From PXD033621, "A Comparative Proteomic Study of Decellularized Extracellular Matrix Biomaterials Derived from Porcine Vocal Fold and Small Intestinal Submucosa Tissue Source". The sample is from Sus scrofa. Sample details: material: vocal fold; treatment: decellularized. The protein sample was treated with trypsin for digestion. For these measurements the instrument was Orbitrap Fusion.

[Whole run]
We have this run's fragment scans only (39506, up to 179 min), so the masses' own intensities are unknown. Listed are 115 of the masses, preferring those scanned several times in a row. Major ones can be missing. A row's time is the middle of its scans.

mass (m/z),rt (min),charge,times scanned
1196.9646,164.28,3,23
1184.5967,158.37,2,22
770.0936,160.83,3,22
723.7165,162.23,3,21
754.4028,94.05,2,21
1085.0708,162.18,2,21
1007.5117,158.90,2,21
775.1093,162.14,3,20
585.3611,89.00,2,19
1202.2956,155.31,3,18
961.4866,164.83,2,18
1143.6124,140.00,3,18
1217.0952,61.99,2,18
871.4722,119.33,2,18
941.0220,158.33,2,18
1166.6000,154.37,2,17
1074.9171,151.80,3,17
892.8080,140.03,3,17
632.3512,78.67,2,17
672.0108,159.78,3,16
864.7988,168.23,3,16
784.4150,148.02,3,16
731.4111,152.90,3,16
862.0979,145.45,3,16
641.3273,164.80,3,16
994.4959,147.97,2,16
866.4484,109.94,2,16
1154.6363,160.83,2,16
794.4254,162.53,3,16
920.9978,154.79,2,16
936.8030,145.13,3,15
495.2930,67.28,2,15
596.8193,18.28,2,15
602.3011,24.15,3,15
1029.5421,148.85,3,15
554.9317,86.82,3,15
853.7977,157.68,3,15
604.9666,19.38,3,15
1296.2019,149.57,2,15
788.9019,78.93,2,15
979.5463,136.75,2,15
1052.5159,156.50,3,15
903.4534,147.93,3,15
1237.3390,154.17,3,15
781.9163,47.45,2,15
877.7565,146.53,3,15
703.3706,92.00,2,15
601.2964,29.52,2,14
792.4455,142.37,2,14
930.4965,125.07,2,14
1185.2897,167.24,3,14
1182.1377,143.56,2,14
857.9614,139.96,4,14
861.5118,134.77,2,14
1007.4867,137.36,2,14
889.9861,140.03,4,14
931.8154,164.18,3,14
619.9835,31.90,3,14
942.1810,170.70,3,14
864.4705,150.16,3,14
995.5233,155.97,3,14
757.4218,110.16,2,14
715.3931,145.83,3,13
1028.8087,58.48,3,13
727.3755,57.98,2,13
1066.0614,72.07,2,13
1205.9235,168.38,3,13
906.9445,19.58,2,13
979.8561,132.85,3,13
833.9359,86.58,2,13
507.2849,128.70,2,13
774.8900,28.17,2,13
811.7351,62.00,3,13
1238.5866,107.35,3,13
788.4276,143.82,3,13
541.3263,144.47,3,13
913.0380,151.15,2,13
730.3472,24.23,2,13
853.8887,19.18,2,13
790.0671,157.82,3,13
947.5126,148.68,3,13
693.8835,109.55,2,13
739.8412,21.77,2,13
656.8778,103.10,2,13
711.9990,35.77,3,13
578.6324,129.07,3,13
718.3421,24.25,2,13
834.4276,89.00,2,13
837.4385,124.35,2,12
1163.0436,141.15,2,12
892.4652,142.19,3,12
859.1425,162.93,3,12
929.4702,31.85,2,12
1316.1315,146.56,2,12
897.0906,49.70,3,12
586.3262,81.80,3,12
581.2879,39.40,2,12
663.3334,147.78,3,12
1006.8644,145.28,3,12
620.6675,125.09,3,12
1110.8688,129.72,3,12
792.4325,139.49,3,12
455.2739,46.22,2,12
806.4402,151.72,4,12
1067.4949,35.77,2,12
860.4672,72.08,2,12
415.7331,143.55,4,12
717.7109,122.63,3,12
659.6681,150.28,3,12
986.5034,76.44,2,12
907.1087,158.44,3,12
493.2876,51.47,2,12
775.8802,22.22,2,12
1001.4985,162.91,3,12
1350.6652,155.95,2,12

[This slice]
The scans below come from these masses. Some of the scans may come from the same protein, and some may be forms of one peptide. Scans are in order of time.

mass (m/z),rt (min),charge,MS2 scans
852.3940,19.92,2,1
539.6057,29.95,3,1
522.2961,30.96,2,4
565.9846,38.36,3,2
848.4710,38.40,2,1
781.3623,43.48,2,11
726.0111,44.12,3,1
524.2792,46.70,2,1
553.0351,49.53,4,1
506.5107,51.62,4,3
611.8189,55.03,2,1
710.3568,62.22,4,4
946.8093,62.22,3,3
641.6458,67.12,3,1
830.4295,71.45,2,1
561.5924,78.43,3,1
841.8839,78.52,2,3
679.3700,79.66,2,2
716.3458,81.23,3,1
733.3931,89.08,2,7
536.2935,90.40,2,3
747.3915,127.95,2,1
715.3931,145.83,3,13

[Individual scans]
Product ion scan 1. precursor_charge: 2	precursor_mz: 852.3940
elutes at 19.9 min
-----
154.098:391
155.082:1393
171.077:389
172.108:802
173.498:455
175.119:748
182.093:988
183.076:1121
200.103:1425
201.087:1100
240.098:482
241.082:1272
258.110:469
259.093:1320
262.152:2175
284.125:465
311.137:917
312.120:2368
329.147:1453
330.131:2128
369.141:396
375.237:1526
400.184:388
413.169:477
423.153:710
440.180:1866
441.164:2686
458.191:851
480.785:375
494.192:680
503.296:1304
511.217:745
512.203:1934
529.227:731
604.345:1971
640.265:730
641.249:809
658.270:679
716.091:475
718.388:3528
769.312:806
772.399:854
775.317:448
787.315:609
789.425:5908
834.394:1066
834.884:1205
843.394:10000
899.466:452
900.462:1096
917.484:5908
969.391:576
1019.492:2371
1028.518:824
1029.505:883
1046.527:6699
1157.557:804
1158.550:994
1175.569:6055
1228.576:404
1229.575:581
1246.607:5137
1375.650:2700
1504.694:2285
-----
Proposed peptide: QAEEAEEQANTQLSR
Estimated probability: 99%
Competing matches: none
Fragment matches:
  175.12 y1
  262.15 y2
  375.24 y3
  503.30 y4
  604.35 y5
  718.39 y6
  789.43 y7
  917.48 y8
  1046.53 y9
  1175.57 y10
  1246.61 y11
  1375.65 y12
  1504.69 y13
  200.10 b2
  329.15 b3
  458.19 b4
  529.23 b5
  658.27 b6
  787.32 b7
  772.40 y7-NH3
  899.47 y8-H2O
  900.46 y8-NH3
  1028.52 y9-H2O
  1029.51 y9-NH3
  1157.56 y10-H2O
  1158.55 y10-NH3
  1229.58 y11-NH3
  182.09 b2-H2O
  183.08 b2-NH3
  311.14 b3-H2O
  312.12 b3-NH3
  440.18 b4-H2O
  441.16 b4-NH3
  511.22 b5-H2O
  512.20 b5-NH3
  640.27 b6-H2O
  641.25 b6-NH3
  969.39 b9-NH3
  172.11 a2
  843.39 p-H2O^2+
  201.09 internal-AE
  240.10 internal-EQ-H2O
  241.08 internal-EE-H2O
  258.11 internal-EQ
  259.09 internal-EE
  330.13 internal-AEE

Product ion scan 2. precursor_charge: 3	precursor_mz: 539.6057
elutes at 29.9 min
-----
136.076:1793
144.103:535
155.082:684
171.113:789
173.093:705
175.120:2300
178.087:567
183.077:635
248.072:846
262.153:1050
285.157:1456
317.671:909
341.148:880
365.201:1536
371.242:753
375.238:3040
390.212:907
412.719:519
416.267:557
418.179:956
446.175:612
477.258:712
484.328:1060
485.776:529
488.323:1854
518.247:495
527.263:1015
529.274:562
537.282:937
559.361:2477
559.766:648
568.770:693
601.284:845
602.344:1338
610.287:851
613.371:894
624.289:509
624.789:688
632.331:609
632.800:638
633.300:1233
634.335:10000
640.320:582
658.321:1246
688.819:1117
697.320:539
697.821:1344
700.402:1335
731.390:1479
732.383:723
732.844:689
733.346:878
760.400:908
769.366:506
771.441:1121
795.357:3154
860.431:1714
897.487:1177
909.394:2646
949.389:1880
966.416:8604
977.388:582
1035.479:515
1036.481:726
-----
Proposed peptide: RKEDEVEEWQLR
Estimated probability: 90%
Competing matches: none
Fragment matches:
  175.12 y1
  416.27 y3
  602.34 y4
  731.39 y5
  860.43 y6
  529.27 b4
  658.32 b5
  601.28 b9^2+

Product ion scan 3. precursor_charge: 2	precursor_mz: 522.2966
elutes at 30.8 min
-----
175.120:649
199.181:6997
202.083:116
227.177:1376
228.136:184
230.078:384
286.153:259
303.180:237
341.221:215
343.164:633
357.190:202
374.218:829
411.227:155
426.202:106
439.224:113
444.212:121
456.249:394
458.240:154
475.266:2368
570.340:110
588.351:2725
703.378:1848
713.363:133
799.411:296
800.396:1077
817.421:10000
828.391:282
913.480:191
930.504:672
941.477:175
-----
Proposed peptide: LINDLTAQR
Estimated probability: 99%
Competing matches: none
Fragment matches:
  175.12 y1
  303.18 y2
  374.22 y3
  475.27 y4
  588.35 y5
  703.38 y6
  817.42 y7
  930.50 y8
  227.18 b2
  341.22 b3
  456.25 b4
  286.15 y2-NH3
  357.19 y3-NH3
  458.24 y4-NH3
  570.34 y5-H2O
  799.41 y7-H2O
  800.40 y7-NH3
  913.48 y8-NH3
  439.22 b4-NH3
  199.18 a2
  202.08 internal-ND-CO
  228.14 internal-IN
  230.08 internal-ND
  343.16 internal-IND
  444.21 internal-NDLT

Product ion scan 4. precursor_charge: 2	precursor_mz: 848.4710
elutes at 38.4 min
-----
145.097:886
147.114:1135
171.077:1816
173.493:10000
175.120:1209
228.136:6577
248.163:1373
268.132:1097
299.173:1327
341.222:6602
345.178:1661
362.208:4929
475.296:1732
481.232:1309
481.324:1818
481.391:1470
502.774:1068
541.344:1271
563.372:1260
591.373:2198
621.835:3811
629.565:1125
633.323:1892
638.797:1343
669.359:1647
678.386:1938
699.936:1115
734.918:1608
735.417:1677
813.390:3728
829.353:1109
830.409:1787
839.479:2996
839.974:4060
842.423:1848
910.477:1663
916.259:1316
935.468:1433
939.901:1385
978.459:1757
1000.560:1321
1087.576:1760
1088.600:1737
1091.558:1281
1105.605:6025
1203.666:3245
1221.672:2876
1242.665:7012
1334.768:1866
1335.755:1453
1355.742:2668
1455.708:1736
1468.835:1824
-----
Proposed peptide: VQLLHSQNTSLINTK
Estimated probability: 99%
Competing matches: none
Fragment matches:
  147.11 y1
  248.16 y2
  362.21 y3
  475.30 y4
  1105.61 y10
  1242.67 y11
  621.84 y11^2+
  1355.74 y12
  1468.84 y13
  734.92 y13^2+
  228.14 b2
  341.22 b3
  591.37 b5
  678.39 b6
  1221.67 b11
  1334.77 b12
  345.18 y3-NH3
  1000.56 y9-H2O
  1087.58 y10-H2O
  669.36 y12-H2O^2+
  502.77 b9-NH3^2+
  1091.56 b10-NH3
  1203.67 b11-H2O
  563.37 a5
  839.48 p-H2O^2+
  839.97 p-NH3^2+
  735.42 y13^2+ 13C

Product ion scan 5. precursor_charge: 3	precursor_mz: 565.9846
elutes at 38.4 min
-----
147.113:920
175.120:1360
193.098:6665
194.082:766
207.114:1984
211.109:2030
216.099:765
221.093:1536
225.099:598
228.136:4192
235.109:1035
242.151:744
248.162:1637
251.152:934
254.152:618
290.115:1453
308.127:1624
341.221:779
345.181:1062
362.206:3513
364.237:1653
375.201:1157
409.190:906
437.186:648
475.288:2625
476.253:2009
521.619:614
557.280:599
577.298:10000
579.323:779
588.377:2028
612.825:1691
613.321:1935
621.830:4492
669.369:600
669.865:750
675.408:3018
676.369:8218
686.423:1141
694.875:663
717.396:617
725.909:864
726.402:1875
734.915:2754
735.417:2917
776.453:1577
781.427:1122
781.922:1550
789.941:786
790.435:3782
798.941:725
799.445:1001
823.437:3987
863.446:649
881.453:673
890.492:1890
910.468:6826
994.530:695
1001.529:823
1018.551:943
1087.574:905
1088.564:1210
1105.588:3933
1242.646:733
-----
The same neutral mass as scan 4, in a different charge state and at about the same time. Recurring here: scan 4's y1, y2, y3, y4, y10, y11, y11^2+ and y13^2+.
Proposed peptide: VQLLHSQNTSLINTK
Estimated probability: 99%
Competing matches: none
Fragment matches:
  147.11 y1
  248.16 y2
  362.21 y3
  475.29 y4
  588.38 y5
  675.41 y6
  776.45 y7
  890.49 y8
  1018.55 y9
  1105.59 y10
  1242.65 y11
  621.83 y11^2+
  734.92 y13^2+
  798.94 y14^2+
  228.14 b2
  341.22 b3
  345.18 y3-NH3
  1001.53 y9-NH3
  1087.57 y10-H2O
  1088.56 y10-NH3
  612.83 y11-H2O^2+
  613.32 y11-NH3^2+
  669.37 y12-H2O^2+
  669.87 y12-NH3^2+
  725.91 y13-H2O^2+
  726.40 y13-NH3^2+
  789.94 y14-H2O^2+
  790.44 y14-NH3^2+
  211.11 b2-NH3
  216.10 internal-SQ
  225.10 internal-HS
  242.15 internal-QL
  251.15 internal-LH
  364.24 internal-LLH
  735.42 y13^2+ 13C
  799.45 y14^2+ 13C
Probable second peptide in the scan: GYSFVTTAER [z=2] - y1 175.12, b2 221.09, b3 308.13, y3 375.20, y4 476.25, y5 577.30, y6 676.37, y7 823.44, y8 910.47

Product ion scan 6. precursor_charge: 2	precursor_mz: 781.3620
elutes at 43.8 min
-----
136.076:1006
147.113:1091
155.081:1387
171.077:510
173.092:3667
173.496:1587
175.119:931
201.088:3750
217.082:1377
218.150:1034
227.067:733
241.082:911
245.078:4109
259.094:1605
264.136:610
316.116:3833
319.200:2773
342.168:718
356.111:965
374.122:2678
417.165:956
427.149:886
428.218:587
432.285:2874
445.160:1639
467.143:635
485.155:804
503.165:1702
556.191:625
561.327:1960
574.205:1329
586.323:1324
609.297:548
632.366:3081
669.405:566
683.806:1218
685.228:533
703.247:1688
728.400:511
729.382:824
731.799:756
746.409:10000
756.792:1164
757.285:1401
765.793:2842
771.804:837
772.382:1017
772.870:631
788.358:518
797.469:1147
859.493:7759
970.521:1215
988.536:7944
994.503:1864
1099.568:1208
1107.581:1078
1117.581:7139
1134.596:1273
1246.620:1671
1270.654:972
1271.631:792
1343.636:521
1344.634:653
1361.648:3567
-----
Proposed peptide: AEDEEEINAELTAK
Estimated probability: 99%
Competing matches: none
Fragment matches:
  147.11 y1
  218.15 y2
  319.20 y3
  432.29 y4
  561.33 y5
  632.37 y6
  746.41 y7
  859.49 y8
  988.54 y9
  1117.58 y10
  1246.62 y11
  1361.65 y12
  201.09 b2
  316.12 b3
  445.16 b4
  574.21 b5
  703.25 b6
  728.40 y7-H2O
  729.38 y7-NH3
  970.52 y9-H2O
  1099.57 y10-H2O
  1343.64 y12-H2O
  1344.63 y12-NH3
  427.15 b4-H2O
  556.19 b5-H2O
  173.09 a2
  417.17 a4
  217.08 internal-ED-CO
  227.07 internal-ED-H2O
  241.08 internal-EE-H2O
  245.08 internal-ED
  259.09 internal-EE
  356.11 internal-EDE-H2O
  374.12 internal-EDE
  428.22 internal-EINA
  503.17 internal-EDEE

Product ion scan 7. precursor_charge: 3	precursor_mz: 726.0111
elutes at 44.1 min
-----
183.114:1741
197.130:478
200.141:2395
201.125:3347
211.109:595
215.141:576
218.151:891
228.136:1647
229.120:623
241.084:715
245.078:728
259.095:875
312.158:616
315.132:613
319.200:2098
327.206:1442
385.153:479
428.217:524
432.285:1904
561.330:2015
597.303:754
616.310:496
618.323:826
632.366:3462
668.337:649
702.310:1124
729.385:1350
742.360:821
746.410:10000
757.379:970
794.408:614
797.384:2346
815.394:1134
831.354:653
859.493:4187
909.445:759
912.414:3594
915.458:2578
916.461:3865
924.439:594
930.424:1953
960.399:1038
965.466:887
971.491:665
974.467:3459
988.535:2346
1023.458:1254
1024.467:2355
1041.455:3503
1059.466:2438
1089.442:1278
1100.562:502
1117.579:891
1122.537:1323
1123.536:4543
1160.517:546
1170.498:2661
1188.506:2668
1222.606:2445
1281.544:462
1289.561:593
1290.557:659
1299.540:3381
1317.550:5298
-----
Compared with scan 6, this peptide measures about 614.30 Da heavier. Shared peaks include that scan's y3, y4, y5, y6, y7, y8, y9 and y10. Moved by the same mass: scan 6's b2 to 815.39 (b7 here), b3 to 930.42 (b8 here), b4 to 1059.47 (b9 here), b5 to 1188.51 (b10 here), b6 to 1317.55 (b11 here).
Proposed peptide: EVTERAEDEEEINAELTAK
Estimated probability: 99%
Competing matches: none
Fragment matches:
  218.15 y2
  319.20 y3
  432.29 y4
  561.33 y5
  632.37 y6
  746.41 y7
  859.49 y8
  988.54 y9
  1117.58 y10
  974.47 y17^2+
  229.12 b2
  815.39 b7
  930.42 b8
  1059.47 b9
  1188.51 b10
  1317.55 b11
  200.14 y2-H2O
  729.39 y7-NH3
  1100.56 y10-NH3
  965.47 y17-H2O^2+
  211.11 b2-H2O
  312.16 b3-H2O
  597.30 b5-H2O
  668.34 b6-H2O
  797.38 b7-H2O
  912.41 b8-H2O
  1041.46 b9-H2O
  1170.50 b10-H2O
  1299.54 b11-H2O
  201.13 a2
  1160.52 a10
  1289.56 a11
  197.13 internal-LT-H2O
  215.14 internal-LT
  228.14 internal-IN
  241.08 internal-EE-H2O
  245.08 internal-ED
  259.10 internal-EE
  315.13 internal-NAE
  428.22 internal-EINA
  1290.56 a11 13C

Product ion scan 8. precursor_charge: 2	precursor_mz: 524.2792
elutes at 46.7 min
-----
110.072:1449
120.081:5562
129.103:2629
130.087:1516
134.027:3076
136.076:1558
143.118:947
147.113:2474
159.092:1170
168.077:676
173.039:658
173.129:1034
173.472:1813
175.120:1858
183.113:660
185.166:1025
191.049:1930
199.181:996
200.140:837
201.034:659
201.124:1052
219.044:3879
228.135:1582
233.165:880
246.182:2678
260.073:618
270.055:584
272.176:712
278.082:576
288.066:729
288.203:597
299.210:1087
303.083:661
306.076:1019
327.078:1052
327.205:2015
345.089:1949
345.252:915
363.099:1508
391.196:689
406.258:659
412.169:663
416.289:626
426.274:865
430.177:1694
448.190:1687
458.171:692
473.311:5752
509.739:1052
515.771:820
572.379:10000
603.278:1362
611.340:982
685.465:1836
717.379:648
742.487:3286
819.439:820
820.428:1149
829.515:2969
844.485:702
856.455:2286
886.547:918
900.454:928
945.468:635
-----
Proposed peptide: C(+58.01)GSGIVGAVVK
Estimated probability: 99%
Competing matches: none
Fragment matches:
  147.11 y1
  246.18 y2
  345.25 y3
  416.29 y4
  473.31 y5
  572.38 y6
  685.47 y7
  742.49 y8
  829.52 y9
  886.55 y10
  219.04 b2
  306.08 b3
  363.10 b4
  129.10 y1-H2O
  130.09 y1-NH3
  406.26 y9-H2O^2+
  201.03 b2-H2O
  288.07 b3-H2O
  345.09 b4-H2O
  458.17 b5-H2O
  134.03 a1
  191.05 a2
  278.08 a3
  515.77 p-NH3^2+
  228.14 internal-VGA
  327.21 internal-GIVG

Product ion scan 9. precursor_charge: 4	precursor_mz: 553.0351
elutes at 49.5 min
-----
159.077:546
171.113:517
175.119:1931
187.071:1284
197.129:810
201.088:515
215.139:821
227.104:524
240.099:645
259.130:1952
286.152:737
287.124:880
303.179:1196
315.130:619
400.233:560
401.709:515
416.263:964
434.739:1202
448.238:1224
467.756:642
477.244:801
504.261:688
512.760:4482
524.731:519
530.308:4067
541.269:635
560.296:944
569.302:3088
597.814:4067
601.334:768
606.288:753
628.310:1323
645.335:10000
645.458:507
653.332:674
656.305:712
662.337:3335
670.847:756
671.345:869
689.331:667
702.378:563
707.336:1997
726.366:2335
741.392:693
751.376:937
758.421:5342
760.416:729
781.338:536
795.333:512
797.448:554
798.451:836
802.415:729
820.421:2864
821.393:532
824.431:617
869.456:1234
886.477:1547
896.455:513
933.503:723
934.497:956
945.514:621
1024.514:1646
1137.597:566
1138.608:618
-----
Proposed peptide: KK(+58.01)HADSVAELGEQIDNLQR
Estimated probability: 35%
Competing matches: K(+58.01)KHADSVAELGEQIDNLQR, 35%; something else, 30%
Positional isomers that this scan does not fully resolve.
Fragment matches, assuming the first:
  175.12 y1
  303.18 y2
  416.26 y3
  530.31 y4
  645.34 y5
  758.42 y6
  886.48 y7
  824.43 b7
  448.24 b8^2+
  1024.51 b9
  512.76 b9^2+
  1137.60 b10
  569.30 b10^2+
  597.81 b11^2+
  662.34 b12^2+
  726.37 b13^2+
  286.15 y2-NH3
  628.31 y5-NH3
  741.39 y6-NH3
  869.46 y7-NH3
  434.74 y7-H2O^2+
  560.30 b10-H2O^2+
  653.33 b12-H2O^2+
  159.08 internal-AD-CO
  171.11 internal-VA
  187.07 internal-AD
  201.09 internal-AE
  315.13 internal-GEQ
  1138.61 b10 13C

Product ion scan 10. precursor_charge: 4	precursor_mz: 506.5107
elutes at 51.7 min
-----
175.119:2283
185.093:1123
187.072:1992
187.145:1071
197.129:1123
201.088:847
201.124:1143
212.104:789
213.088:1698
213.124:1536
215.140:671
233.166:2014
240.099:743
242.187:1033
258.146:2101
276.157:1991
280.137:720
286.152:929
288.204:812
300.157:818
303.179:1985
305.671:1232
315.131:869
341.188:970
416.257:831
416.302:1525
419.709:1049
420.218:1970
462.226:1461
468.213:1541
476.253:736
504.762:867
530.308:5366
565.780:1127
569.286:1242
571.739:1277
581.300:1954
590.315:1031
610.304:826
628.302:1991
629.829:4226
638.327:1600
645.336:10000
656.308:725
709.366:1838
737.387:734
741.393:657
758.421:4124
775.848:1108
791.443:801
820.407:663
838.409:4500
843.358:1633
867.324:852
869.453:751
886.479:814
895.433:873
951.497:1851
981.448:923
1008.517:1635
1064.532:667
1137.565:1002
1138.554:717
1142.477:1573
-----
Proposed peptide: KHADSVAELGEQIDNLQR
Estimated probability: 99%
Competing matches: none
Fragment matches:
  175.12 y1
  303.18 y2
  530.31 y4
  645.34 y5
  758.42 y6
  886.48 y7
  638.33 b6
  709.37 b7
  838.41 b8
  419.71 b8^2+
  951.50 b9
  476.25 b9^2+
  1008.52 b10
  504.76 b10^2+
  1137.57 b11
  569.29 b11^2+
  286.15 y2-NH3
  741.39 y6-NH3
  869.45 y7-NH3
  820.41 b8-H2O
  187.07 internal-AD
  201.09 internal-AE
  258.15 internal-SVA
  300.16 internal-VAE
  315.13 internal-GEQ

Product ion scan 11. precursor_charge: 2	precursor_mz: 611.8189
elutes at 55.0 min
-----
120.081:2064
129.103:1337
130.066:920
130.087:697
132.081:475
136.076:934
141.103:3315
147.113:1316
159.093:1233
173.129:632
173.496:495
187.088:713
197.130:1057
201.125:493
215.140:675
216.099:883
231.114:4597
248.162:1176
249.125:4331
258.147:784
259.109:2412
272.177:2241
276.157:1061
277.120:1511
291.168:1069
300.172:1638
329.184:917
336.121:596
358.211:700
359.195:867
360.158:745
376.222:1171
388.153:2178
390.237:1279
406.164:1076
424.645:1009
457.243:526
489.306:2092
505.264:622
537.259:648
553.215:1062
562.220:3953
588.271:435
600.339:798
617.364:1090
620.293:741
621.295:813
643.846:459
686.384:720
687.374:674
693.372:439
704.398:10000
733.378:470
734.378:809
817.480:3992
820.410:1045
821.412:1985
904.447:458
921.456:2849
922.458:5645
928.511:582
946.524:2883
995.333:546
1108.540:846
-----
Proposed peptide: EFEISQLQTK
Estimated probability: 99%
Competing matches: none
Fragment matches:
  147.11 y1
  248.16 y2
  376.22 y3
  489.31 y4
  617.36 y5
  704.40 y6
  817.48 y7
  946.52 y8
  277.12 b2
  406.16 b3
  129.10 y1-H2O
  130.09 y1-NH3
  358.21 y3-H2O
  359.20 y3-NH3
  600.34 y5-NH3
  686.38 y6-H2O
  687.37 y6-NH3
  928.51 y8-H2O
  259.11 b2-H2O
  388.15 b3-H2O
  588.27 b5-H2O
  249.13 a2
  173.13 internal-IS-CO
  201.13 internal-IS
  216.10 internal-SQ
  329.18 internal-ISQ
  457.24 internal-SQLQ
  120.08 Imm-F
Probable second peptide in the scan: IWTSIDDVGSK [z=2] - y3 291.17, b2 300.17, y4 390.24, y5 505.26, y6 620.29, y7 733.38, y8 820.41, y9 921.46

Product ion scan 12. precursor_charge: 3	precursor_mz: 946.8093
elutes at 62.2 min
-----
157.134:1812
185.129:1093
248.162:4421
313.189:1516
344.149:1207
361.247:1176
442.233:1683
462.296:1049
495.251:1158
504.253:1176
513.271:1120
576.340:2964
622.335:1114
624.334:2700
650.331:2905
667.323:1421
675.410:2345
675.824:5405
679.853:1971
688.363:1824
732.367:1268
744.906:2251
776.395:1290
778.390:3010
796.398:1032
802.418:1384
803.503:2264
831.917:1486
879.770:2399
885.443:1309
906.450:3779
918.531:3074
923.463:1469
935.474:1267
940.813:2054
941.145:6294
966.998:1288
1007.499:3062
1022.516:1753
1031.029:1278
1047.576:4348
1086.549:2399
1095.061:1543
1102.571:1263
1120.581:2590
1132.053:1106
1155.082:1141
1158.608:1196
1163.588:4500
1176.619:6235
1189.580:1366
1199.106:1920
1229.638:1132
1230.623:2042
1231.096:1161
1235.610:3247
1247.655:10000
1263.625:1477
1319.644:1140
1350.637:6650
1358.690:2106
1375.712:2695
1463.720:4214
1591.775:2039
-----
Proposed peptide: ALQEAHQQTLDDLQAEEDKVNTLTK
Estimated probability: 99%
Competing matches: none
Fragment matches:
  248.16 y2
  361.25 y3
  462.30 y4
  576.34 y5
  675.41 y6
  803.50 y7
  918.53 y8
  1047.58 y9
  1176.62 y10
  1247.66 y11
  624.33 y11^2+
  1375.71 y12
  688.36 y12^2+
  744.91 y13^2+
  802.42 y14^2+
  967.00 y17^2+
  1031.03 y18^2+
  1095.06 y19^2+
  1163.59 y20^2+
  1199.11 y21^2+
  1263.63 y22^2+
  885.44 y23^3+
  185.13 b2
  313.19 b3
  442.23 b4
  513.27 b5
  650.33 b6
  778.39 b7
  906.45 b8
  1007.50 b9
  504.25 b9^2+
  1120.58 b10
  1235.61 b11
  1350.64 b12
  675.82 b12^2+
  1463.72 b13
  732.37 b13^2+
  1591.78 b14
  796.40 b14^2+
  831.92 b15^2+
  1132.05 b20^2+
  1158.61 y10-H2O
  1229.64 y11-H2O
  1230.62 y11-NH3
  1358.69 y12-NH3
  679.85 y12-NH3^2+
  1022.52 y18-NH3^2+
  1086.55 y19-NH3^2+
  1155.08 y20-NH3^2+
  1102.57 b10-H2O
  1231.10 b22-NH3^2+
  157.13 a2
  622.34 a6
  940.81 p-H2O^3+
  941.15 p-NH3^3+
  344.15 internal-LDD

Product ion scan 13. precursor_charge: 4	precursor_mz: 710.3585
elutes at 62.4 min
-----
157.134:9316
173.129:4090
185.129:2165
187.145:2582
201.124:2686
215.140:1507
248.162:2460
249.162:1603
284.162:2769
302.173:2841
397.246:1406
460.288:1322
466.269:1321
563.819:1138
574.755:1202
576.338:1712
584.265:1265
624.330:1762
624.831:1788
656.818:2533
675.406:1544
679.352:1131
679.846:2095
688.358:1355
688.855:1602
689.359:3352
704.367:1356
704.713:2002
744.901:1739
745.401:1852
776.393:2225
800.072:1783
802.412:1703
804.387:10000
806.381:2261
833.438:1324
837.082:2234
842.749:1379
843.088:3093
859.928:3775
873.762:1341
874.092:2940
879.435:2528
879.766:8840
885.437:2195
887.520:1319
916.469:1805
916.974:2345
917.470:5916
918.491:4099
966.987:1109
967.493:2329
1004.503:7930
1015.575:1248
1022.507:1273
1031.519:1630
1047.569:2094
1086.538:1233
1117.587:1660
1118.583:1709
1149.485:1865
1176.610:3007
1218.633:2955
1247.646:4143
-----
The same neutral mass as scan 12, in a different charge state and at about the same time. The peaks in common include scan 12's y10, y11, y11^2+, y12^2+, y13^2+, y14^2+, y17^2+ and y23^3+.
Proposed peptide: ALQEAHQQTLDDLQAEEDKVNTLTK
Estimated probability: 99%
Competing matches: none
Fragment matches:
  248.16 y2
  576.34 y5
  675.41 y6
  1047.57 y9
  1176.61 y10
  1247.65 y11
  624.33 y11^2+
  688.36 y12^2+
  744.90 y13^2+
  802.41 y14^2+
  859.93 y15^2+
  916.47 y16^2+
  966.99 y17^2+
  842.75 y22^3+
  885.44 y23^3+
  185.13 b2
  679.35 y12-H2O^2+
  679.85 y12-NH3^2+
  1022.51 y18-NH3^2+
  1086.54 y19-NH3^2+
  157.13 a2
  624.83 y11^2+ 13C
  688.86 y12^2+ 13C
  745.40 y13^2+ 13C
  843.09 y22^3+ 13C
  916.97 y16^2+ 13C
  967.49 y17^2+ 13C

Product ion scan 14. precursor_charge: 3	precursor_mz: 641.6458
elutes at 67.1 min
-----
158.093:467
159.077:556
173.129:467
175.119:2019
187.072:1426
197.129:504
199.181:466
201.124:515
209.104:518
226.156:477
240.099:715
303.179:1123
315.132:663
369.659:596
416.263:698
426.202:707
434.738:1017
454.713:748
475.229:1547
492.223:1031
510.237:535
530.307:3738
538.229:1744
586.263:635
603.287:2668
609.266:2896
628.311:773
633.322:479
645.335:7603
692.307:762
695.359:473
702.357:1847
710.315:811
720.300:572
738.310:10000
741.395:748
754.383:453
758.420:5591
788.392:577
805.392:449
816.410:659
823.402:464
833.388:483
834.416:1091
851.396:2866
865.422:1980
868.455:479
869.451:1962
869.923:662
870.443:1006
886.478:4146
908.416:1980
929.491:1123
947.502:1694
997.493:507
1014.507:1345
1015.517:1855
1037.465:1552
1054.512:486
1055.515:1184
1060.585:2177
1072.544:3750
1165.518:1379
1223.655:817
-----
Against scan 10, this peptide measures about 100.10 Da lighter. Recurring here: scan 10's y1, y2, y4, y5, y6 and y7. Shifted by that mass, divided by the ion's charge: scan 10's b6 to 538.23 (b5 here), b7 to 609.27 (b6 here), b8 to 738.31 (b7 here), b8^2+ to 369.66 (b7^2+ here), b9 to 851.40 (b8 here).
Proposed peptide: HADS(+27.99)VAELGEQIDNLQR
Estimated probability: 80%
Competing matches: something else, 20%
Fragment matches:
  175.12 y1
  303.18 y2
  416.26 y3
  530.31 y4
  645.34 y5
  758.42 y6
  886.48 y7
  1015.52 y8
  1072.54 y9
  209.10 b2
  538.23 b5
  609.27 b6
  738.31 b7
  369.66 b7^2+
  851.40 b8
  426.20 b8^2+
  908.42 b9
  454.71 b9^2+
  1037.47 b10
  1165.52 b11
  158.09 y1-NH3
  628.31 y5-NH3
  741.40 y6-NH3
  869.45 y7-NH3
  434.74 y7-H2O^2+
  1055.52 y9-NH3
  720.30 b7-H2O
  833.39 b8-H2O
  510.24 a5
  710.32 a7
  823.40 a8
  159.08 internal-AD-CO
  187.07 internal-AD
  315.13 internal-GEQ

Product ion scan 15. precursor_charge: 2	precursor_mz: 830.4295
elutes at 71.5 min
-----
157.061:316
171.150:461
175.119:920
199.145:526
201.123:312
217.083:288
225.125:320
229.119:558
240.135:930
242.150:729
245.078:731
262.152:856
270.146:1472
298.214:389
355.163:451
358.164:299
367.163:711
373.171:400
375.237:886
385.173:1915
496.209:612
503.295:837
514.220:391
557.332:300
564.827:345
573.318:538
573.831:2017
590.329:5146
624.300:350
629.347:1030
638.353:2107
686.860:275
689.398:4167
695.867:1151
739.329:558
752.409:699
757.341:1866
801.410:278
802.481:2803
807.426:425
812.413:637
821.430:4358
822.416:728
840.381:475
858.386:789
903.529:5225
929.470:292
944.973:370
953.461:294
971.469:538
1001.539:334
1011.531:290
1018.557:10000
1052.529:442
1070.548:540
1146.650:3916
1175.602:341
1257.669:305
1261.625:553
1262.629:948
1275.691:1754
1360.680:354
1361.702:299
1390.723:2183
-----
Proposed peptide: (+27.99)-QLDEKDTLVSQLSR
Estimated probability: 85%
Competing matches: something else, 15%
Fragment matches:
  175.12 y1
  262.15 y2
  375.24 y3
  503.30 y4
  590.33 y5
  689.40 y6
  802.48 y7
  903.53 y8
  1018.56 y9
  1146.65 y10
  573.83 y10^2+
  1275.69 y11
  638.35 y11^2+
  1390.72 y12
  695.87 y12^2+
  752.41 y13^2+
  157.06 b1
  270.15 b2
  385.17 b3
  514.22 b4
  757.34 b6
  858.39 b7
  971.47 b8
  1070.55 b9
  1001.54 y9-NH3
  564.83 y10-H2O^2+
  629.35 y11-H2O^2+
  686.86 y12-H2O^2+
  367.16 b3-H2O
  496.21 b4-H2O
  624.30 b5-H2O
  739.33 b6-H2O
  840.38 b7-H2O
  953.46 b8-H2O
  1052.53 b9-H2O
  242.15 a2
  821.43 p-H2O^2+
  201.12 internal-LS
  217.08 internal-DT
  229.12 internal-LD
  245.08 internal-DE
  355.16 internal-DEK-H2O
  358.16 internal-LDE
  373.17 internal-DEK

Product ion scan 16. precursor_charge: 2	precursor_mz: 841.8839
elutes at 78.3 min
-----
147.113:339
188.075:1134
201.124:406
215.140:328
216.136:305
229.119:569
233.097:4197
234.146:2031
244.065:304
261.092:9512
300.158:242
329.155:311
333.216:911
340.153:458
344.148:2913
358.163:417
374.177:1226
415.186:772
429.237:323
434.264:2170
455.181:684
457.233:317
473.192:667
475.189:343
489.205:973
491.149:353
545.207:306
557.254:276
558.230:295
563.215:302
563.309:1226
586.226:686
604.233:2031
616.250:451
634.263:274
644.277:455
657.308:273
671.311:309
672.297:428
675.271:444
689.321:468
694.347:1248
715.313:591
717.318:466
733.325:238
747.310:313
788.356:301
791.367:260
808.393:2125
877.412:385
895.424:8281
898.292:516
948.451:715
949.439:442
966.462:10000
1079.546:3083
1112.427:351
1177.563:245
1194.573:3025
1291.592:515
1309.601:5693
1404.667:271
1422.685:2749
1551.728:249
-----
Proposed peptide: MEIDDLASNMETVSK
Estimated probability: 99%
Competing matches: none
Fragment matches:
  147.11 y1
  234.15 y2
  333.22 y3
  434.26 y4
  563.31 y5
  694.35 y6
  808.39 y7
  895.42 y8
  966.46 y9
  1079.55 y10
  1194.57 y11
  1309.60 y12
  1422.69 y13
  1551.73 y14
  261.09 b2
  374.18 b3
  489.21 b4
  604.23 b5
  717.32 b6
  788.36 b7
  216.14 y2-H2O
  791.37 y7-NH3
  877.41 y8-H2O
  948.45 y9-H2O
  949.44 y9-NH3
  1291.59 y12-H2O
  1404.67 y13-H2O
  586.23 b5-H2O
  233.10 a2
  689.32 a6
  201.12 internal-TV
  229.12 internal-ID
  300.16 internal-DLA
  340.15 internal-EID-H2O
  344.15 internal-IDD
  358.16 internal-EID
  415.19 internal-DDLA
  457.23 internal-IDDL
  473.19 internal-EIDD

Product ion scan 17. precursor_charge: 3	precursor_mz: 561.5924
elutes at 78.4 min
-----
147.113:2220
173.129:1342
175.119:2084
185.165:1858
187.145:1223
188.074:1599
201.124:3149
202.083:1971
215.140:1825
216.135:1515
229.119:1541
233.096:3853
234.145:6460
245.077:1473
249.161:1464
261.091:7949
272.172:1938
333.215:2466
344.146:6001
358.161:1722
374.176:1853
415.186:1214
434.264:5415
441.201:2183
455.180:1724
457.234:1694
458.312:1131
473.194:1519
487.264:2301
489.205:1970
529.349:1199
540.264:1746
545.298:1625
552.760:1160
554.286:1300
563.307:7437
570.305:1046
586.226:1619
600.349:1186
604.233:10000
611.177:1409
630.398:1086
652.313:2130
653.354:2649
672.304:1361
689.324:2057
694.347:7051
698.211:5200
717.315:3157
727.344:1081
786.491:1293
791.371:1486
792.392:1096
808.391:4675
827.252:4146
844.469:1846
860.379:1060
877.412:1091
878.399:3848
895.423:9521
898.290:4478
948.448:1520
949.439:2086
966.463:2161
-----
Same neutral mass as scan 16, in a different charge state and at about the same time. The peaks in common include that scan's y2, y3, y4, y5, y6, y7, y8 and y9.
Proposed peptide: MEIDDLASNMETVSK
Estimated probability: 99%
Competing matches: none
Fragment matches:
  147.11 y1
  234.15 y2
  333.22 y3
  434.26 y4
  563.31 y5
  694.35 y6
  808.39 y7
  895.42 y8
  966.46 y9
  261.09 b2
  374.18 b3
  489.21 b4
  604.23 b5
  717.32 b6
  216.14 y2-H2O
  545.30 y5-H2O
  791.37 y7-NH3
  877.41 y8-H2O
  878.40 y8-NH3
  948.45 y9-H2O
  949.44 y9-NH3
  586.23 b5-H2O
  233.10 a2
  689.32 a6
  173.13 internal-TV-CO
  201.12 internal-TV
  202.08 internal-SN
  229.12 internal-ID
  344.15 internal-IDD
  358.16 internal-EID
  415.19 internal-DDLA
  457.23 internal-IDDL

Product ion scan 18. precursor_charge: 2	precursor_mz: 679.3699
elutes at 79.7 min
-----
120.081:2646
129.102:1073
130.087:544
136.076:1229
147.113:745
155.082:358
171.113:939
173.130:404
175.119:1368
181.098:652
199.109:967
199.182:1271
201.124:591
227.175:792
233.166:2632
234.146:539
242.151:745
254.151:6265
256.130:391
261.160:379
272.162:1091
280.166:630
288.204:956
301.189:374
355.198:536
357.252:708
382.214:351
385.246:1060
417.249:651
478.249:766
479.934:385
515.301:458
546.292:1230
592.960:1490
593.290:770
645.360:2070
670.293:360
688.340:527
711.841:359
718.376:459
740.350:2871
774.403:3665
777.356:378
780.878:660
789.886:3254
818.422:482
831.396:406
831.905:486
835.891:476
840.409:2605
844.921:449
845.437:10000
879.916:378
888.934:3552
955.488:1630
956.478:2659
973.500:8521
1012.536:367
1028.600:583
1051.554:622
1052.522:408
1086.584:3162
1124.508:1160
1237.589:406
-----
Proposed peptide: ASLLQAEVEELR
Estimated probability: 99%
Competing matches: none
Fragment matches:
  175.12 y1
  288.20 y2
  417.25 y3
  546.29 y4
  645.36 y5
  774.40 y6
  845.44 y7
  973.50 y8
  1086.58 y9
  272.16 b3
  385.25 b4
  955.49 y8-H2O
  956.48 y8-NH3
  478.25 y8-H2O^2+
  254.15 b3-H2O
  1052.52 b10-H2O
  357.25 a4
  173.13 internal-SL-CO
  199.18 internal-LL-CO
  201.12 internal-SL
  227.18 internal-LL
  242.15 internal-LQ

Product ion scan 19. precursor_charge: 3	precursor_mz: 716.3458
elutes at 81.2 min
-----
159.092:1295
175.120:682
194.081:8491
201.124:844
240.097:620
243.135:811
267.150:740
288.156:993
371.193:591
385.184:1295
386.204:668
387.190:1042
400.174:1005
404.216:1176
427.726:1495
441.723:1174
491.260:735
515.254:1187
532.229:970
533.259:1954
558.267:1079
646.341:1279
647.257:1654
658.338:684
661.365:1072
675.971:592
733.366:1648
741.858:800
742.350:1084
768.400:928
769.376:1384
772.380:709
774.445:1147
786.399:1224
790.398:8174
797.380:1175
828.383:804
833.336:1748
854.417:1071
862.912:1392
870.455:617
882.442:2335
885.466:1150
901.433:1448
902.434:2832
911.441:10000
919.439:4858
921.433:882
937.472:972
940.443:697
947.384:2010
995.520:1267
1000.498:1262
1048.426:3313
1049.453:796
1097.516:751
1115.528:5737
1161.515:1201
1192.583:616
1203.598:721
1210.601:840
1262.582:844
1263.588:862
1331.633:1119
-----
Proposed peptide: TK(+58.01)LEQQVDDLEGSLEQEK
Estimated probability: 75%
Competing matches: something else, 25%
Fragment matches:
  404.22 y3
  533.26 y4
  646.34 y5
  733.37 y6
  790.40 y7
  919.44 y8
  1262.58 y11
  288.16 b2
  201.12 b3^2+
  658.34 b5
  786.40 b6
  885.47 b7
  1000.50 b8
  1115.53 b9
  558.27 b9^2+
  386.20 y3-H2O
  387.19 y3-NH3
  515.25 y4-H2O
  772.38 y7-H2O
  901.43 y8-H2O
  921.43 y16-H2O^2+
  768.40 b6-H2O
  769.38 b6-NH3
  1097.52 b9-H2O
  1210.60 b10-H2O
  742.35 b13-H2O^2+
  243.14 internal-LE
  371.19 internal-LEQ
  1263.59 y11 13C

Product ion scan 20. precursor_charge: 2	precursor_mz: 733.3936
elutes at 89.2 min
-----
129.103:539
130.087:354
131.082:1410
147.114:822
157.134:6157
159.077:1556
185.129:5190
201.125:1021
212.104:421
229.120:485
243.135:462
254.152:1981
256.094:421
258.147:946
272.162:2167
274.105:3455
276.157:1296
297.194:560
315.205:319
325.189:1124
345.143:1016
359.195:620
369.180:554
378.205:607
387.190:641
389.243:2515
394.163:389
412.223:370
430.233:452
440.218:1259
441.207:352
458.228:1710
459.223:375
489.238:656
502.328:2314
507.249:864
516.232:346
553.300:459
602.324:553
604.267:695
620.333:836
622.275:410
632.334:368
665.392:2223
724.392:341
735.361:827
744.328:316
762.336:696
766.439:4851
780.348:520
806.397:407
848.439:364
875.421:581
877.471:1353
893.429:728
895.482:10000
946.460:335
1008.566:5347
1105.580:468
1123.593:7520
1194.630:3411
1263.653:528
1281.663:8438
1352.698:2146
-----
Proposed peptide: LASADIETYLLEK
Estimated probability: 99%
Competing matches: none
Fragment matches:
  147.11 y1
  276.16 y2
  389.24 y3
  502.33 y4
  665.39 y5
  766.44 y6
  895.48 y7
  1008.57 y8
  1123.59 y9
  1194.63 y10
  1281.66 y11
  1352.70 y12
  185.13 b2
  272.16 b3
  458.23 b5
  129.10 y1-H2O
  130.09 y1-NH3
  258.15 y2-H2O
  877.47 y7-H2O
  1105.58 y9-H2O
  1263.65 y11-H2O
  632.33 y11-H2O^2+
  254.15 b3-H2O
  325.19 b4-H2O
  440.22 b5-H2O
  553.30 b6-H2O
  946.46 b9-H2O
  157.13 a2
  430.23 a5
  724.39 p-H2O^2+
  131.08 internal-AS-CO
  159.08 internal-AS
  201.13 internal-DI-CO
  229.12 internal-DI
  243.14 internal-IE
  256.09 internal-SAD-H2O
  274.11 internal-SAD
  345.14 internal-ASAD
  378.21 internal-TYL
  387.19 internal-SADI
  394.16 internal-ETY
  507.25 internal-IETY

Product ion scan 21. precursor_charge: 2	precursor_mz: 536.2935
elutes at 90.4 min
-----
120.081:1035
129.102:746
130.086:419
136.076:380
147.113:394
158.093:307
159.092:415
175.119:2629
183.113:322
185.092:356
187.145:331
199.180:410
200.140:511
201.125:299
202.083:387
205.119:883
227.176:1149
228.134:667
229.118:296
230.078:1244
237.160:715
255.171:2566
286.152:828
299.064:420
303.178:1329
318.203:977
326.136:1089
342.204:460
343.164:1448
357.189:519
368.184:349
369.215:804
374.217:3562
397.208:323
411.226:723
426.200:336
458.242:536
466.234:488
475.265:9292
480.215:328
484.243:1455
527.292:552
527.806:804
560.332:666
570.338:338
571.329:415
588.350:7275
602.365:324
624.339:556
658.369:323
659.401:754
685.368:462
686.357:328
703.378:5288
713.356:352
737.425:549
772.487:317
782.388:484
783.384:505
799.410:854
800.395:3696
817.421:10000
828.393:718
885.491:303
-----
Against scan 3, the neutral mass is about 27.99 Da heavier. Recurring here: scan 3's y1, y2, y3, y4, y5, y6 and y7. Moved by the same mass: scan 3's b2 to 255.17, b3 to 369.22, b4 to 484.24.
Proposed peptide: (+27.99)-LINDLTAQR
Estimated probability: 90%
Competing matches: none
Fragment matches:
  175.12 y1
  303.18 y2
  374.22 y3
  475.27 y4
  588.35 y5
  703.38 y6
  817.42 y7
  255.17 b2
  369.22 b3
  484.24 b4
  158.09 y1-NH3
  286.15 y2-NH3
  357.19 y3-NH3
  458.24 y4-NH3
  570.34 y5-H2O
  571.33 y5-NH3
  685.37 y6-H2O
  686.36 y6-NH3
  799.41 y7-H2O
  800.40 y7-NH3
  237.16 b2-H2O
  466.23 b4-H2O
  227.18 a2
  527.29 p-H2O^2+
  200.14 internal-IN-CO
  201.13 internal-DL-CO
  202.08 internal-ND-CO
  228.13 internal-IN
  229.12 internal-DL
  230.08 internal-ND
  343.16 internal-IND

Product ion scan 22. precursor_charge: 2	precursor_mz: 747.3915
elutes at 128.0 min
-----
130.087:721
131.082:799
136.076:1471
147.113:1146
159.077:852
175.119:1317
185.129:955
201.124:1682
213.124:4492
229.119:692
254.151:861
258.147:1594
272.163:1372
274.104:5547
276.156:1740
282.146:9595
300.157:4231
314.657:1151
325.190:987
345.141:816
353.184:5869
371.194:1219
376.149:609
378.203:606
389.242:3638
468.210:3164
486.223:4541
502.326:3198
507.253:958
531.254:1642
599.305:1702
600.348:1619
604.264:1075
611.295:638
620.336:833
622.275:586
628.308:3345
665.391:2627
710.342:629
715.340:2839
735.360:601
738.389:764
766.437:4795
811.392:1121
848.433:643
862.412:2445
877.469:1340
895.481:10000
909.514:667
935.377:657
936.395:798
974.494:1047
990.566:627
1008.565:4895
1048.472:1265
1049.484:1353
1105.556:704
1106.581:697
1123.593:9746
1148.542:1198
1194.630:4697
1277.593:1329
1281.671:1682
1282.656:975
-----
Relative to scan 20, the neutral mass is about 28.00 Da heavier. Recurring here: that scan's y4, y5, y6, y7, y8, y9, y10 and y11. Shifted by that mass: scan 20's b2 to 213.12, b3 to 300.16, b5 to 486.22.
Proposed peptide: (+27.99)-LASADIETYLLEK
Estimated probability: 90%
Competing matches: none
Fragment matches:
  147.11 y1
  276.16 y2
  389.24 y3
  502.33 y4
  665.39 y5
  766.44 y6
  895.48 y7
  1008.57 y8
  1123.59 y9
  1194.63 y10
  1281.67 y11
  213.12 b2
  300.16 b3
  371.19 b4
  486.22 b5
  599.31 b6
  1105.56 b10
  130.09 y1-NH3
  258.15 y2-H2O
  877.47 y7-H2O
  282.15 b3-H2O
  353.18 b4-H2O
  468.21 b5-H2O
  710.34 b7-H2O
  811.39 b8-H2O
  185.13 a2
  272.16 a3
  738.39 p-H2O^2+
  131.08 internal-AS-CO
  159.08 internal-AS
  201.12 internal-DI-CO
  229.12 internal-DI
  274.10 internal-SAD
  345.14 internal-ASAD
  378.20 internal-TYL
  136.08 Imm-Y

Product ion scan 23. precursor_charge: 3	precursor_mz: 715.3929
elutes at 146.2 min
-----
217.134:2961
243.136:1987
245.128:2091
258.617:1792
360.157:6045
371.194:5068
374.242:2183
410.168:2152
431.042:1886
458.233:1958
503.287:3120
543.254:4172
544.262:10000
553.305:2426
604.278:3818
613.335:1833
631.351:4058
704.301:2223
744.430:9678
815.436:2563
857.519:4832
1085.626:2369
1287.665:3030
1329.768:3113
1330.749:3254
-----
Proposed peptide: LEQLSPFPFDLLLQEVQK
Estimated probability: 99%
Competing matches: none
Fragment matches:
  374.24 y3
  503.29 y4
  631.35 y5
  744.43 y6
  857.52 y7
  1085.63 y9
  243.14 b2
  371.19 b3
  815.44 b7
  1287.67 b11
  613.34 y5-H2O
  553.31 b5-H2O
  217.13 internal-PF-CO
  245.13 internal-PF
  360.16 internal-PFD
  604.28 internal-PFPFD

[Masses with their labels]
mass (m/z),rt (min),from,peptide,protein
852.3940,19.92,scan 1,QAEEAEEQANTQLSR,a variant or close relative of MYH1
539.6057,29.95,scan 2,RKEDEVEEWQLR,Ezrin (A0A480UUL9)
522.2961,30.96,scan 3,LINDLTAQR,MYH1 (or a close relative)
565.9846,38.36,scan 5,VQLLHSQNTSLINTK,a variant or close relative of MYH1
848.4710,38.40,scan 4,VQLLHSQNTSLINTK,a variant or close relative of MYH1
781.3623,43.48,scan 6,AEDEEEINAELTAK,MYH1 (or a close relative)
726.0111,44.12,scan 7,EVTERAEDEEEINAELTAK,MYH1 (or a close relative)
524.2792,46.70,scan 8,C(+58.01)GSGIVGAVVK,PDLIM3
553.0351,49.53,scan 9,KK(+58.01)HADSVAELGEQIDNLQR (only a guess),"MYH1 (or a close relative), if the peptide is right"
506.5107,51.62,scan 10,KHADSVAELGEQIDNLQR,MYH1 (or a close relative)
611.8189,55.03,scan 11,EFEISQLQTK,a variant or close relative of MYH1
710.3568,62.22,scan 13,ALQEAHQQTLDDLQAEEDKVNTLTK,MYH1 (or a close relative)
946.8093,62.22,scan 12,ALQEAHQQTLDDLQAEEDKVNTLTK,MYH1 (or a close relative)
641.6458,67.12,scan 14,HADS(+27.99)VAELGEQIDNLQR (uncertain),"MYH1 (or a close relative), if the peptide is right"
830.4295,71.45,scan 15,(+27.99)-QLDEKDTLVSQLSR,MYH1
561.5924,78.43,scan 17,MEIDDLASNMETVSK,MYH1 (or a close relative)
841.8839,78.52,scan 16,MEIDDLASNMETVSK,MYH1 (or a close relative)
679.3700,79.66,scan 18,ASLLQAEVEELR,a variant or close relative of MYH1
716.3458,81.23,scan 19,TK(+58.01)LEQQVDDLEGSLEQEK (uncertain),"MYH1 (or a close relative), if the peptide is right"
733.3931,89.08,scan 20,LASADIETYLLEK,MYH1 (or a close relative)
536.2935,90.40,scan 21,(+27.99)-LINDLTAQR,MYH1 (or a close relative)
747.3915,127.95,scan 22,(+27.99)-LASADIETYLLEK,MYH1 (or a close relative)
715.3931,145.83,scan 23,LEQLSPFPFDLLLQEVQK,2-oxoglutarate dehydrogenase complex component E1 (A0A480IZC4)

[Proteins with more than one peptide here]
- Scans 1, 3, 4, 5, 6, 7, 10, 11, 12, 13, 15, 16, 17, 18, 20, 21 and 22: 12 peptides of Myosin-1 (MYH1, Q9TV61) or of its close relatives. Scans 9, 14 and 19 may belong here too.